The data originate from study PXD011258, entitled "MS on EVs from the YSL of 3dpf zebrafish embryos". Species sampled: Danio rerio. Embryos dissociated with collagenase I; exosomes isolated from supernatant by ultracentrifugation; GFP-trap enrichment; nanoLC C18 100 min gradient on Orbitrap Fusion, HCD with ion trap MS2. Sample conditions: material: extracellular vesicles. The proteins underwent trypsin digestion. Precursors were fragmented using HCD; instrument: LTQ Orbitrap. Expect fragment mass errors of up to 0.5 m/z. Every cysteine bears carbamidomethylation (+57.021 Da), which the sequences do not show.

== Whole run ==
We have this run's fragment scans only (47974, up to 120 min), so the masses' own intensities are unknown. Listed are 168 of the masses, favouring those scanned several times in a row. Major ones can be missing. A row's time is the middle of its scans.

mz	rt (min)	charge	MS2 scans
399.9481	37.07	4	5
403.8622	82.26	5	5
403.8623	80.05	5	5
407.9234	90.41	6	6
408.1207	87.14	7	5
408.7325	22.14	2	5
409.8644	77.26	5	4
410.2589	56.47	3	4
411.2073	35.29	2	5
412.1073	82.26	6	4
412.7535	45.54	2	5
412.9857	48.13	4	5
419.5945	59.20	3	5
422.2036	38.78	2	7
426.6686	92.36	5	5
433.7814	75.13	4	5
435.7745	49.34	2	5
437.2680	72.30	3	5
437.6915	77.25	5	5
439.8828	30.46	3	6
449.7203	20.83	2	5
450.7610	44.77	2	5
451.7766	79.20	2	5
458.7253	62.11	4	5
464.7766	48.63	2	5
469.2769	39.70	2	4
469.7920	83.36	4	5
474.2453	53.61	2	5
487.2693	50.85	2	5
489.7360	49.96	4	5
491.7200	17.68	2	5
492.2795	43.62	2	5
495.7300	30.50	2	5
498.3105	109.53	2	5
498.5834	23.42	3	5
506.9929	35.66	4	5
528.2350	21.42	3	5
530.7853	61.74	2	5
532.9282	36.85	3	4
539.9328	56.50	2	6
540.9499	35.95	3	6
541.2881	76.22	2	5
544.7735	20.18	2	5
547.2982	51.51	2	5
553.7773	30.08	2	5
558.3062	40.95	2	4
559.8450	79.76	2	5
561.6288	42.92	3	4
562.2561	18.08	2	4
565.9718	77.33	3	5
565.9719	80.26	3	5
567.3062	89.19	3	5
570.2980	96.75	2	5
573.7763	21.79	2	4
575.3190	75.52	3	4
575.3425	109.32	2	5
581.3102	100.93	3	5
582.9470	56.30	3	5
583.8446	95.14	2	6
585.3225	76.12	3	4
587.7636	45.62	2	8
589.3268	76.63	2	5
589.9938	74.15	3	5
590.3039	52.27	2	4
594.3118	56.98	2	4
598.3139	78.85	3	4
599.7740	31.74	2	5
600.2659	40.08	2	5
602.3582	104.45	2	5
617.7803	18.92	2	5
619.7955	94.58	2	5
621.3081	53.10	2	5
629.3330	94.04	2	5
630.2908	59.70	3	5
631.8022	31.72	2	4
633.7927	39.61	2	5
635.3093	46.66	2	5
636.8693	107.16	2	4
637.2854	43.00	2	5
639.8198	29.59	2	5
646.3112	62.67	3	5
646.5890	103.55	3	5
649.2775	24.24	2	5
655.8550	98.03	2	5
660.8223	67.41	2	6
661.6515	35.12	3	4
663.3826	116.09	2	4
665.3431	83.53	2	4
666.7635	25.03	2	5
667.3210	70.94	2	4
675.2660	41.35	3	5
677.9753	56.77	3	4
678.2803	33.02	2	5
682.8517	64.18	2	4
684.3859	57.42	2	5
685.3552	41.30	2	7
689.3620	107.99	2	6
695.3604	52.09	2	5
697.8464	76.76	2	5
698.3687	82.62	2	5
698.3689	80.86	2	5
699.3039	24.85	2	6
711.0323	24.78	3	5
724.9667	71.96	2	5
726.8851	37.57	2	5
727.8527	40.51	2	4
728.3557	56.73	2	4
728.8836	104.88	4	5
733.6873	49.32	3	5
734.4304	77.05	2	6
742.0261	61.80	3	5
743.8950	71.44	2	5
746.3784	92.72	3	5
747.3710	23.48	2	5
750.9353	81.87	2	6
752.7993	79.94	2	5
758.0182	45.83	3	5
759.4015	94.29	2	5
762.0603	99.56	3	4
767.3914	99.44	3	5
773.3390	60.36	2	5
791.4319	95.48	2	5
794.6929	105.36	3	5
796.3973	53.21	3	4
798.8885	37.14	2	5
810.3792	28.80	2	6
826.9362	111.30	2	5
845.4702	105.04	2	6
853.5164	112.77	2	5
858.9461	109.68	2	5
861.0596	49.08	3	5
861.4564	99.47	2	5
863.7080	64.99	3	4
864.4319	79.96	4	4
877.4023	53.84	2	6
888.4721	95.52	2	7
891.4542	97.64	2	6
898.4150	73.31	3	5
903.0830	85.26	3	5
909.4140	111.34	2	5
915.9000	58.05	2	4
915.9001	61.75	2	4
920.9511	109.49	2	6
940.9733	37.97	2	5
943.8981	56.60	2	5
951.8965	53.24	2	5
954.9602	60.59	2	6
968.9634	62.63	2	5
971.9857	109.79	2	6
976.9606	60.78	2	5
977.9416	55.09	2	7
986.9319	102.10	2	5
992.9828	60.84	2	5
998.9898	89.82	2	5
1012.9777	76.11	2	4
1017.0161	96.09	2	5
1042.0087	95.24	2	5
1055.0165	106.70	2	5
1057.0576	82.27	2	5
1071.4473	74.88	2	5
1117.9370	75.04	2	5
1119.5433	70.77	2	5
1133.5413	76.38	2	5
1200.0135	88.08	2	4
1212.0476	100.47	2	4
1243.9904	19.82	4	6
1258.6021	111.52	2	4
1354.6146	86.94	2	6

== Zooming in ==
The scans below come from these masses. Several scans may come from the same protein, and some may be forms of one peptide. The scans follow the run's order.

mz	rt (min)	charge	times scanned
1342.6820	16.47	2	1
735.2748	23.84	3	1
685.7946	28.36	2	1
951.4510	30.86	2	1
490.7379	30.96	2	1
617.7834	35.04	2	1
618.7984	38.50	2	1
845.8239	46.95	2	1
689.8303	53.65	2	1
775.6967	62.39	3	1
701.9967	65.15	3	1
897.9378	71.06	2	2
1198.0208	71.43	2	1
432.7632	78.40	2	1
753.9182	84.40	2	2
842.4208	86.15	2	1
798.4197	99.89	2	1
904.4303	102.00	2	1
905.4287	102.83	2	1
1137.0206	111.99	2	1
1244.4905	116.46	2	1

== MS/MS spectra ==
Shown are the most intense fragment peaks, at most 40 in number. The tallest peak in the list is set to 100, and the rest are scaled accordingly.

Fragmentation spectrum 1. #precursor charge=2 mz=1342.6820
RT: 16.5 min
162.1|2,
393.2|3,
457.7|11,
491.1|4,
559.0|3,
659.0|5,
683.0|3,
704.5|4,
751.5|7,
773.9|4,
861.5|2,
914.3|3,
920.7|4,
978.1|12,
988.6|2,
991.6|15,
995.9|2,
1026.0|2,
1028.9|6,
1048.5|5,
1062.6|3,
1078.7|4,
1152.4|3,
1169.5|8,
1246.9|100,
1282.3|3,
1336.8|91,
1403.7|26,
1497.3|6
Call: SVGIVTTTRVNHATPSAAYAHCVDR isolated at M+1 60% or AVMEQSGAWVQLSQKPDGINLQER 15%
More than one peptide fits the precursor and some of the fragments.
Protein: Alkaline phosphatase (alpl, F1Q5B5), if the peptide is right
Marked peaks (best match):
y7	920.7
y8 +A	991.6
y9 +A	1062.6
b13	1336.8

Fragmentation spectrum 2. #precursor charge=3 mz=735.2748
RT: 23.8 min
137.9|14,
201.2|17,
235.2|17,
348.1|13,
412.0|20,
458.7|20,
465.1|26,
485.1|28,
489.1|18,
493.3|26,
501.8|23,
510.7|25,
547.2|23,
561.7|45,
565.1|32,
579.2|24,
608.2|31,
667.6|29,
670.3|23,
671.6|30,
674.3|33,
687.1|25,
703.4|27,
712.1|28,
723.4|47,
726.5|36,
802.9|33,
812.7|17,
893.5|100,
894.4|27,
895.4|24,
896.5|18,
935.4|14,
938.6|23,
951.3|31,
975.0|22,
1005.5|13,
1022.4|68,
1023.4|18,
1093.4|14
Call: M[Oxidation]CRDQDECAEGLDDCASR 99%
Protein: Fibrillin-2b isoform X2 (fbn2b, A0AC58IF03)
Marked peaks:
y4	493.3
y5 +D	608.2
y6 +D	723.4
y8 +GL	893.5
y9 +E	1022.4
y10++ +A	547.2
b4	579.2
b6++ +QD	412.0
b7 +E	951.3
y10 or b8-H2O	1093.4
y8 isotope	894.4
y9 isotope	1023.4

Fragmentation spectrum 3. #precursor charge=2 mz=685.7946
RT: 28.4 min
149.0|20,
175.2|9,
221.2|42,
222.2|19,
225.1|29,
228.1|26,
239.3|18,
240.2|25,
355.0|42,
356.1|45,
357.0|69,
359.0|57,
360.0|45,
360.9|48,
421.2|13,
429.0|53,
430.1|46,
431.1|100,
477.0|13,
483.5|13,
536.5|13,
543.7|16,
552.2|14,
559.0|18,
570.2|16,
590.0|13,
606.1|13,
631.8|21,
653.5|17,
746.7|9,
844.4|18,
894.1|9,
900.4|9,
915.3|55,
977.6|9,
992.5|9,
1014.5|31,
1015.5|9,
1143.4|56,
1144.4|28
Call: VQEVACECYGR 99%
Protein: Proline-, glutamic acid- and leucine-rich protein 1 (pelp1, A0AA52KV99)
Marked peaks:
y1 +R	175.2
y6	844.4
y7 +A	915.3
y8 +V	1014.5
y9 +E	1143.4
b2 +VQ	228.1
b3 +E	357.0
y8 isotope	1015.5
y9 isotope	1144.4

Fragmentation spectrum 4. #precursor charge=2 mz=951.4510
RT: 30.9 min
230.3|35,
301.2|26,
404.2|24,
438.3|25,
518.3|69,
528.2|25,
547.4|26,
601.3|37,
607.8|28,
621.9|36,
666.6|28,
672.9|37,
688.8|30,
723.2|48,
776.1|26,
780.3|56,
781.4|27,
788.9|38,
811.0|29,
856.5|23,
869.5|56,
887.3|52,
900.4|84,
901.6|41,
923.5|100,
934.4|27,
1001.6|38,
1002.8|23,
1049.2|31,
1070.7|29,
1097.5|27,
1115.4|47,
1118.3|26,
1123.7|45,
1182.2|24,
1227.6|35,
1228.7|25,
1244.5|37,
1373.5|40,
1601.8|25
Call: NSVTQQENTGPDINTQR 90%
Protein: Selenoprotein T2 (selenot2, Q502K9)
Marked peaks:
y3 +TQR	404.2
y4 +N	518.3
y8	900.4
y9 +T	1001.6
y10 +N	1115.4
y11 +E	1244.5
y14 +TQQ	1601.8
b3 +NSV	301.2
y10-H2O	1097.5
y8 isotope	901.6

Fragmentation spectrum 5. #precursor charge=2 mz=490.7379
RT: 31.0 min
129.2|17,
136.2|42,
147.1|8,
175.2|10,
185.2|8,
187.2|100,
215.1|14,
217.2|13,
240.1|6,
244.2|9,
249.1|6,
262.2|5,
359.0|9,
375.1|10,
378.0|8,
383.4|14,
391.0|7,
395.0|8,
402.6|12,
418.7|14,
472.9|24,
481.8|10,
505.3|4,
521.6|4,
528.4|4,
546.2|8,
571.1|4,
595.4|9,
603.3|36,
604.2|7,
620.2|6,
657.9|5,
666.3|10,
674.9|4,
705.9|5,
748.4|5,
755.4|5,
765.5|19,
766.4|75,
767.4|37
Call: DVYGNGLDK 99%
Protein: Ammonium transporter Rh type B (rhbg, Q7T070)
Marked peaks:
y1 +K	147.1
y2 +D	262.2
y3 +L	375.1
y5 +NG	546.2
y6 +G	603.3
y7 +Y	766.4
b2 +DV	215.1
b3 +Y	378.0
y1-H2O	129.2
y2-H2O	244.2
y5-H2O	528.4
y7-H2O	748.4
a2	187.2
prec-H2O++	481.8
Imm-Y	136.2
y6 isotope	604.2
y7 isotope	767.4

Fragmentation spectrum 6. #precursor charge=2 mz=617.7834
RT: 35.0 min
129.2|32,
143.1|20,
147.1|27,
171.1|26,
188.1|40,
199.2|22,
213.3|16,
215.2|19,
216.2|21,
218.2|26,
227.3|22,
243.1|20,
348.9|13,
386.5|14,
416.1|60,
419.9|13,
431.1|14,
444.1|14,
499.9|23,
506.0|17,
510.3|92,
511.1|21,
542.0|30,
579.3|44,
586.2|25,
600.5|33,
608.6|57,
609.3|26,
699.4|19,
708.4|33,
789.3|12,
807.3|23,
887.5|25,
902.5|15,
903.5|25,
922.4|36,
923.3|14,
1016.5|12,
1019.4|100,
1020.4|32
Call: NTPDVEYPGDK 99%
Protein: Alkaline phosphatase (alpl, F1Q5B5)
Marked peaks:
y1 +K	147.1
y4 +PGD	416.1
y5 +Y	579.3
y6 +E	708.4
y7 +V	807.3
y8 +D	922.4
y9 +P	1019.4
y9++	510.3
y7-H2O	789.3
a2	188.1
prec-H2O++	608.6
y8 isotope	923.3
y9 isotope	1020.4

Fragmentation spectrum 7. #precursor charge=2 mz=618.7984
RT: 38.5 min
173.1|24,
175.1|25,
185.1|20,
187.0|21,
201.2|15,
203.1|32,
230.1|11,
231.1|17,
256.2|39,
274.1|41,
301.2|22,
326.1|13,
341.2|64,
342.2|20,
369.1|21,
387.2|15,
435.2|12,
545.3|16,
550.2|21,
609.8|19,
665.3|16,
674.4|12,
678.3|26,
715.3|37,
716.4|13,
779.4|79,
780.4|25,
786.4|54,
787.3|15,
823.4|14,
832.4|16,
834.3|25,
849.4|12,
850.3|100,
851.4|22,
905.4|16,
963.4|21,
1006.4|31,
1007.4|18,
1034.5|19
Call: ADSLATQDLM[Oxidation]R 99%
Protein: Sarcalumenin (srl, A0AUR2)
Marked peaks:
y1 +R	175.1
y3 +LM[Oxidation]	435.2
y4 +D	550.2
y5 +Q	678.3
y6 +T	779.4
y7 +A	850.3
y8 +L	963.4
b2 +AD	187.0
b3 +S	274.1
b4 +L	387.2
y7-H2O	832.4
b3-H2O	256.2
b4-H2O	369.1
a10	1034.5
prec-H2O++	609.8
y6 isotope	780.4
y7 isotope	851.4

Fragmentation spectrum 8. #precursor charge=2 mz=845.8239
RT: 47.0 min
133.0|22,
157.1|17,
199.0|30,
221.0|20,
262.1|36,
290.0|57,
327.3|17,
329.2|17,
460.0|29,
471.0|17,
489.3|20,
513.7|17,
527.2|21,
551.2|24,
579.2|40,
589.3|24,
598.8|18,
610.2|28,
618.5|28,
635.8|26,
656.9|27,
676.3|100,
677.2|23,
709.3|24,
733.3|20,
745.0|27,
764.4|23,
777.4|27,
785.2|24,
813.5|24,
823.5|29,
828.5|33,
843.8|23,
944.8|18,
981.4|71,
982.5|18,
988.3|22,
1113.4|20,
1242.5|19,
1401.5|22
Call: CECEMGFTPTEDSK 90%
Protein: Fibrillin-2b isoform X2 (fbn2b, A0AC58IF03)
Marked peaks:
y5	579.2
y6 +P	676.3
y7 +T	777.4
y9 +GF	981.4
y12 +CEM	1401.5
b2 +CE	290.0
a1	133.0
a2	262.1
a4	551.2
y6 isotope	677.2
y9 isotope	982.5

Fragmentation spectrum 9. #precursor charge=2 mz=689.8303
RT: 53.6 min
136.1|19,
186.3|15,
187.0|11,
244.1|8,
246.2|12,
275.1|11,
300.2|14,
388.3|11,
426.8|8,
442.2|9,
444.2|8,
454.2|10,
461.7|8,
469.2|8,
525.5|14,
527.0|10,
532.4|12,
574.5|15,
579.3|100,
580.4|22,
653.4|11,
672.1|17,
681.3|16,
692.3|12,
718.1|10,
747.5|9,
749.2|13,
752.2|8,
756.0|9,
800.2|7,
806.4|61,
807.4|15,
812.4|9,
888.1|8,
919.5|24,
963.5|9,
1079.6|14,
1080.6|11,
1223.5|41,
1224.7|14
Call: NANCINIPGSYR 99%
Protein: Fibrillin-2b isoform X2 (fbn2b, A0AC58IF03)
Marked peaks:
y5	579.3
y6 +I	692.3
y7 +N	806.4
y8 +I	919.5
y9 +C	1079.6
b2 +NA	186.3
b3 +N	300.2
b7	800.2
b4-H2O	442.2
Imm-Y	136.1
y5 isotope	580.4
y7 isotope	807.4
y9 isotope	1080.6

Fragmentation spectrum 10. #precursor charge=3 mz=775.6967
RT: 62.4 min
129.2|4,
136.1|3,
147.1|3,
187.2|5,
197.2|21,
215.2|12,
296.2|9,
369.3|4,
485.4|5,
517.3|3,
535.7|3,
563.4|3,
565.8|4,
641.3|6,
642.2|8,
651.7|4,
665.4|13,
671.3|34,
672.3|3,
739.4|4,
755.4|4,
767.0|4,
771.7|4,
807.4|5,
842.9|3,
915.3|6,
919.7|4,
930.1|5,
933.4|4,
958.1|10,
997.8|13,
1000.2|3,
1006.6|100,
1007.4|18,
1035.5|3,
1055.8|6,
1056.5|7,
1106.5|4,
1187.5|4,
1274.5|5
Call: ITVPGNFQGHSGSQCITCAYK 99%
Protein: FACT complex subunit SSRP1 (ssrp1a, F1QEB4)
Marked peaks:
y1 +K	147.1
y5	642.2
y6 +I	755.4
y7 +C	915.3
y9++ +SQ	565.8
y10 +G	1187.5
y11 +S	1274.5
y17++	958.1
y18++ +P	1006.6
y18+++	671.3
y19++ +V	1055.8
y20++ +T	1106.5
b2 +IT	215.2
y1-H2O	129.2
y18-H2O+++	665.4
b2-H2O	197.2
b3-H2O	296.2
b10-H2O++	517.3
a2	187.2
y18-H2O++ or y18-NH3++	997.8
Imm-Y	136.1

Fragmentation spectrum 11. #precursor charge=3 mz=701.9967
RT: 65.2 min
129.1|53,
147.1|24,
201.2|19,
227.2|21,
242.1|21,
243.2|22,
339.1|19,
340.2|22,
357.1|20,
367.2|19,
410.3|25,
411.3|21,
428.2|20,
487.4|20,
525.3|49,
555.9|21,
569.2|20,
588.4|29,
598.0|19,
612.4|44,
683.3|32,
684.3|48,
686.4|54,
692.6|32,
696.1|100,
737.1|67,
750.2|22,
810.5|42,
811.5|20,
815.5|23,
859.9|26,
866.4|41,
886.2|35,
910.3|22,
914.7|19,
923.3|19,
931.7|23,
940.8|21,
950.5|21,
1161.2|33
Call: QNNQFTFSNIEREEYGK 99%
Protein: FACT complex subunit SSRP1 (ssrp1a, F1QEB4)
Marked peaks:
y1 +K	147.1
y3 +YG	367.2
y7	910.3
y9++ +NI	569.2
y11++ +FS	686.4
y12++ +T	737.1
y13++ +F	810.5
y15++ +NQ	931.7
b2 +QN	243.2
b3 +N	357.1
b10++	598.0
y1-H2O	129.1
b3-H2O	339.1
b3-NH3	340.2
prec-H2O+++	696.1

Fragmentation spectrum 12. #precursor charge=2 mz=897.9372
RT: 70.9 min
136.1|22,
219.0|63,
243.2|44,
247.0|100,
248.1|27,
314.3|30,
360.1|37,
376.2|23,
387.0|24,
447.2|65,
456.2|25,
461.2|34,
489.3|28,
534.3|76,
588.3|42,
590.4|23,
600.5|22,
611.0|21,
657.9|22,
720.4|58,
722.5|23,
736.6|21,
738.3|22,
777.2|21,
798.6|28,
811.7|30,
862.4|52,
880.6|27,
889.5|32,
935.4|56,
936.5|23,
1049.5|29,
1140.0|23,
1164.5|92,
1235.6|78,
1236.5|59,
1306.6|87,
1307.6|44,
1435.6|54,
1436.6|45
Call: VFLEAADNSQWSAQTK 99%
Protein: Ammonium transporter Rh type B (rhbg, Q7T070)
Marked peaks:
y2 +TK	248.1
y3 +Q	376.2
y4 +A	447.2
y5 +S	534.3
y6 +W	720.4
y8 +SQ	935.4
y9 +N	1049.5
y10 +D	1164.5
y11 +A	1235.6
y12 +A	1306.6
y13 +E	1435.6
b2 +VF	247.0
b3 +L	360.1
b4 +E	489.3
a2	219.0
a4	461.2
y8 isotope	936.5
y11 isotope	1236.5
y12 isotope	1307.6
y13 isotope	1436.6

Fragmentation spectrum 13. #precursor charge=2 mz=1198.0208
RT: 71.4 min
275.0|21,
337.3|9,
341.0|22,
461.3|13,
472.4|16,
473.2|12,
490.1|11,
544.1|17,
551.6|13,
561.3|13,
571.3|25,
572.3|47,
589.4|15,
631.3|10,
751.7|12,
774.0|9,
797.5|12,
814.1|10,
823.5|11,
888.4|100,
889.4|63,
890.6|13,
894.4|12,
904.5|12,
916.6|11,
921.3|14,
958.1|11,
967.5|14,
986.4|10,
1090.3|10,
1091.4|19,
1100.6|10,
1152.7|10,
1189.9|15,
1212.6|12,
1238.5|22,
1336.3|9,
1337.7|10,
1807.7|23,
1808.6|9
Call: QSCNVPATNSVFSDPCYGTYK 90%
Protein: Uncharacterized protein isoform X1 (si:ch211-226h8.14, A0AC58IF52)
Marked peaks:
y5	631.3
y7 +PC	888.4
y9 +SD	1090.3
y11 +VF	1336.3
b4	490.1
b5 +V	589.4
y8-NH3	986.4
b4-H2O	472.4
b5-H2O	571.3
b5-NH3	572.3
a5	561.3
prec-NH3++	1189.9
y7 isotope	889.4

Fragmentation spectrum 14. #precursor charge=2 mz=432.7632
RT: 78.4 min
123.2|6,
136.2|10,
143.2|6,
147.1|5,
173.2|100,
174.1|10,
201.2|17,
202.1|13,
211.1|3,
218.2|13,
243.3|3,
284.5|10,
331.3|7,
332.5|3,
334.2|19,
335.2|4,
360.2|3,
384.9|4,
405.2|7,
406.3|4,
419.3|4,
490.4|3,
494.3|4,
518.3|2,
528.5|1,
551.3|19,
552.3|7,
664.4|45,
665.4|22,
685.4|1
Call: SLLYGIAK 98%
Protein: Malate dehydrogenase (mdh1ab, A0AB13A3G5)
Marked peaks:
y1 +K	147.1
y2 +A	218.2
y3 +I	331.3
y5 +YG	551.3
y6 +L	664.4
b2 +SL	201.2
a2	173.2
Imm-Y	136.2
y5 isotope	552.3
y6 isotope	665.4

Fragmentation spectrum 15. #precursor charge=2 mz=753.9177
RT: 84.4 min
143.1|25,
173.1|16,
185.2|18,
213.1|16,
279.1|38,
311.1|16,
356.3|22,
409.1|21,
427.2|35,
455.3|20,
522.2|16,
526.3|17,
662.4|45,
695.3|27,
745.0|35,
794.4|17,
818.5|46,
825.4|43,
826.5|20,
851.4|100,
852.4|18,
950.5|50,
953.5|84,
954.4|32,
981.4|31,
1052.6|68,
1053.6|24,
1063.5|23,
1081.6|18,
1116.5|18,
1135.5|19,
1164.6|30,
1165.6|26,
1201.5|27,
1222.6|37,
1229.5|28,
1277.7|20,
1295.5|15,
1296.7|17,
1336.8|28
Call: AVGGGLVQYSSVLTR 99%
Protein: Proline-, glutamic acid- and leucine-rich protein 1 (pelp1, A0AA52KV99)
Marked peaks:
y6	662.4
y7 +Y	825.4
y8 +Q	953.5
y9 +V	1052.6
y10 +L	1165.6
y11 +G	1222.6
y13 +GG	1336.8
b6	455.3
a2	143.1
a6	427.2
a7	526.3
prec-H2O++	745.0
y7 isotope	826.5
y8 isotope	954.4
y9 isotope	1053.6

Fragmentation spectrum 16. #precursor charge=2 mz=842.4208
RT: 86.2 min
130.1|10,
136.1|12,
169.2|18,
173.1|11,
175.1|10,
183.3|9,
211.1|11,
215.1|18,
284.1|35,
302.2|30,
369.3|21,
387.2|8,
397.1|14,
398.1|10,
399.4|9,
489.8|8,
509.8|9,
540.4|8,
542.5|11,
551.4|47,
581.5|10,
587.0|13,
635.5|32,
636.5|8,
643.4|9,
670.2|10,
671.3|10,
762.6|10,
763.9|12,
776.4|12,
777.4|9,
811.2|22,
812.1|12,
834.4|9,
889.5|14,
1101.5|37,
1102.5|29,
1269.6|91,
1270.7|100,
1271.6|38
Call: VDSIPAPDLSEAQWR 99%
Protein: FACT complex subunit SSRP1 (ssrp1a, F1QEB4)
Marked peaks:
y1 +R	175.1
y6	776.4
y7 +L	889.5
y9 +PD	1101.5
y9++	551.4
y10++ +A	587.0
y11 +P	1269.6
y11++	635.5
b2 +VD	215.1
b3 +S	302.2
y5-H2O	671.3
b3-H2O	284.1
b4-H2O	397.1
a4	387.2
y9-H2O++ or y4-H2O	542.5
y9 isotope	1102.5

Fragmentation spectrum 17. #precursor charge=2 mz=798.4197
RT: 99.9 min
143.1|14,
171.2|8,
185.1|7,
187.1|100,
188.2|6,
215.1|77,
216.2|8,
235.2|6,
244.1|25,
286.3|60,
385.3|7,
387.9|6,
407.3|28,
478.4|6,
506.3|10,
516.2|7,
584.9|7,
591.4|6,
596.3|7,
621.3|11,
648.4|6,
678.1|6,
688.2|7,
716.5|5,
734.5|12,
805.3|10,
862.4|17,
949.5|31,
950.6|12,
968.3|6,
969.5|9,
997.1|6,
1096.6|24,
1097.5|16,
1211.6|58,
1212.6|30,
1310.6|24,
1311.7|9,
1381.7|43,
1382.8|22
Call: TIAVDFSQIDVYPK 99%
Protein: Very-long-chain 3-oxoacyl-CoA reductase-A (hsd17b12a, Q6P3L6)
Marked peaks:
y2 +PK	244.1
y3 +Y	407.3
y4 +V	506.3
y5 +D	621.3
y6 +I	734.5
y8 +SQ	949.5
y9 +F	1096.6
y10 +D	1211.6
y11 +V	1310.6
y12 +A	1381.7
b2 +TI	215.1
b3 +A	286.3
b4 +V	385.3
a2	187.1
y7 or b8	862.4
y8 isotope	950.6
y9 isotope	1097.5
y10 isotope	1212.6
y11 isotope	1311.7
y12 isotope	1382.8

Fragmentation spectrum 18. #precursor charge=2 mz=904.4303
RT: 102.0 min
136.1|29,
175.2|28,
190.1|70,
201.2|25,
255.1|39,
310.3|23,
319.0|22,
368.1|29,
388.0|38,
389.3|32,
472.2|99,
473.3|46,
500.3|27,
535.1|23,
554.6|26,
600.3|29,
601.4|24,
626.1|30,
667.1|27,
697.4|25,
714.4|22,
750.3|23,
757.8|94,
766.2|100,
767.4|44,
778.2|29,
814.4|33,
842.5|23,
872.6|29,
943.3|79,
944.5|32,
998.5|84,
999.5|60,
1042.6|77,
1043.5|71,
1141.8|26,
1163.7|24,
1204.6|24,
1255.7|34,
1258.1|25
Call: [Acetyl]-M[Oxidation]ESFNVVETLQPAER 99%
Protein: Very-long-chain 3-oxoacyl-CoA reductase-A (hsd17b12a, Q6P3L6)
Marked peaks:
y1 +R	175.2
y4 +PAE	472.2
y5 +Q	600.3
y7 +TL	814.4
y8 +E	943.3
y9 +V	1042.6
y10 +V	1141.8
y11 +N	1255.7
b1 +[Acetyl]-M[Oxidation]	190.1
b2 +E	319.0
b6	766.2
b4-H2O	535.1
b6 isotope	767.4
y8 isotope	944.5

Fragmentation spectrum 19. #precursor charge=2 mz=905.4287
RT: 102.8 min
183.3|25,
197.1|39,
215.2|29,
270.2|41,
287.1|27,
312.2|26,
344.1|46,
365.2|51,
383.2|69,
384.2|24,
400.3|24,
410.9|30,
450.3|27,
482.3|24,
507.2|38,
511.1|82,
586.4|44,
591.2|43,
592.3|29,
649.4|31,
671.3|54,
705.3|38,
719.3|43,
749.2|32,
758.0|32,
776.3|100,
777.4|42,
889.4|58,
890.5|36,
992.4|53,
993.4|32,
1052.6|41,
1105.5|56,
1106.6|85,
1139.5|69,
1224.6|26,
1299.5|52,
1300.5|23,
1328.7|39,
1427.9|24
Call: [Gln->pyro-Glu]-QLSAQCSYIGGCLLEK 99%
Protein: Sarcalumenin (srl, A0AUR2)
Marked peaks:
y6	719.3
y7 +G	776.3
y8 +I	889.4
y9 +Y	1052.6
y10 +S	1139.5
y11 +C	1299.5
b3 +[Gln->pyro-Glu]-QLS	312.2
b4 +A	383.2
b5 +Q	511.1
b6 +C	671.3
b4-H2O	365.2
a2	197.1
b4 isotope	384.2
y7 isotope	777.4
y8 isotope	890.5
y11 isotope	1300.5

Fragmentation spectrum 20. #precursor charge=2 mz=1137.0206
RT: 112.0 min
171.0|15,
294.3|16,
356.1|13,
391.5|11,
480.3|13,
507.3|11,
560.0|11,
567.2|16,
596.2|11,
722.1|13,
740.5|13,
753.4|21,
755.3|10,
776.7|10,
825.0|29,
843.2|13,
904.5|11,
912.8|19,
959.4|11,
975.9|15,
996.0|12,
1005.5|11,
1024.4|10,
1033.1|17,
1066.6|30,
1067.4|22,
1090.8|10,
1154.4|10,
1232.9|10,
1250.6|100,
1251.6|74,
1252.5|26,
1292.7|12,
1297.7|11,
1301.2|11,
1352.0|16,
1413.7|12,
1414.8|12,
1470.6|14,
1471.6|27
Call: AVLSCGSQGYPSPTDWSWFK 99%
Protein: Basigin (bsg, A0A0R4ICR8)
Marked peaks:
y2 +FK	294.3
y3 +W	480.3
y4 +S	567.2
y5 +W	753.4
y8 +PTD	1066.6
y10 +PS	1250.6
y11 +Y	1413.7
y12 +G	1470.6
b10-H2O	1005.5
y8 isotope	1067.4
y10 isotope	1251.6
y11 isotope	1414.8

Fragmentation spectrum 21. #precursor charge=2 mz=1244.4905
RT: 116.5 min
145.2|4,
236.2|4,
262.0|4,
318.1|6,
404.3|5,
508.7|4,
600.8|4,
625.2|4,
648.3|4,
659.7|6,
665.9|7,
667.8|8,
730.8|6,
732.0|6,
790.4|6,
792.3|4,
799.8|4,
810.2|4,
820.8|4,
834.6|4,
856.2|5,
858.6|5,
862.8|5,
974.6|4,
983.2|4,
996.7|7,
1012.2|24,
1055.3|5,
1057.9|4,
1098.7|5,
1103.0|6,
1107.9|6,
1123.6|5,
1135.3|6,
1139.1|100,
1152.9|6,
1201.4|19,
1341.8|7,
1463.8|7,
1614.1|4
Call: no peptide assigned

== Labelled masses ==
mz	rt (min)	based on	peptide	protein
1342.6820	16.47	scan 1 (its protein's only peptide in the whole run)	SVGIVTTTRVNHATPSAAYAHCVDR isolated at M+1 (uncertain)	alpl, if the peptide is right (rests on one peptide)
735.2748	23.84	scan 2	M[Oxidation]CRDQDECAEGLDDCASR	fbn2b
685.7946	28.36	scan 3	VQEVACECYGR	pelp1
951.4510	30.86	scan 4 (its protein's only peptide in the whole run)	NSVTQQENTGPDINTQR	selenot2 (rests on one peptide)
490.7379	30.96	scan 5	DVYGNGLDK	rhbg
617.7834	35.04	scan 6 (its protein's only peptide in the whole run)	NTPDVEYPGDK	alpl (rests on one peptide)
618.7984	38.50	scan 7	ADSLATQDLM[Oxidation]R	srl
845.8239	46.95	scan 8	CECEMGFTPTEDSK	fbn2b
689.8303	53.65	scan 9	NANCINIPGSYR	fbn2b
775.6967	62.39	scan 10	ITVPGNFQGHSGSQCITCAYK	ssrp1a
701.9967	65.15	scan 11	QNNQFTFSNIEREEYGK	ssrp1a
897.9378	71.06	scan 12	VFLEAADNSQWSAQTK	rhbg
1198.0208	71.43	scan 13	QSCNVPATNSVFSDPCYGTYK	si:ch211-226h8.14
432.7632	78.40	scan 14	SLLYGIAK	mdh1ab
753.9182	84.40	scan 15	AVGGGLVQYSSVLTR	pelp1
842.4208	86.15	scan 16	VDSIPAPDLSEAQWR	ssrp1a
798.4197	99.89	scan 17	TIAVDFSQIDVYPK	hsd17b12a
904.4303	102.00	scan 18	[Acetyl]-M[Oxidation]ESFNVVETLQPAER	hsd17b12a
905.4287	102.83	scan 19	[Gln->pyro-Glu]-QLSAQCSYIGGCLLEK	srl
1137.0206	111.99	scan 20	AVLSCGSQGYPSPTDWSWFK	bsg
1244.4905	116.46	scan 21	unlabelled	-

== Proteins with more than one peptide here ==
- Scans 2, 8 and 9: 3 peptides of Fibrillin-2b isoform X2 (fbn2b, A0AC58IF03). These scans cover residues 1434-1447, 1824-1835 and 2251-2268 of its 2868 residues.
- Scans 3 and 15: 2 peptides of Proline-, glutamic acid- and leucine-rich protein 1 (pelp1, A0AA52KV99). These scans cover residues 196-206 and 354-368 of its 1212 residues.
- Scans 5 and 12: 2 peptides of Ammonium transporter Rh type B (rhbg, Q7T070). These scans cover residues 363-387 of its 459 residues.
- Scans 7 and 19: 2 peptides of Sarcalumenin (srl, A0AUR2). These scans cover residues 266-276 and 424-439 of its 482 residues.
- Scans 10, 11 and 16: 3 peptides of FACT complex subunit SSRP1 (ssrp1a, F1QEB4). These scans cover residues 40-54, 327-347 and 398-414 of its 705 residues.
- Scans 17 and 18: 2 peptides of Very-long-chain 3-oxoacyl-CoA reductase-A (hsd17b12a, Q6P3L6). These scans cover residues 1-15 and 110-123 of its 319 residues.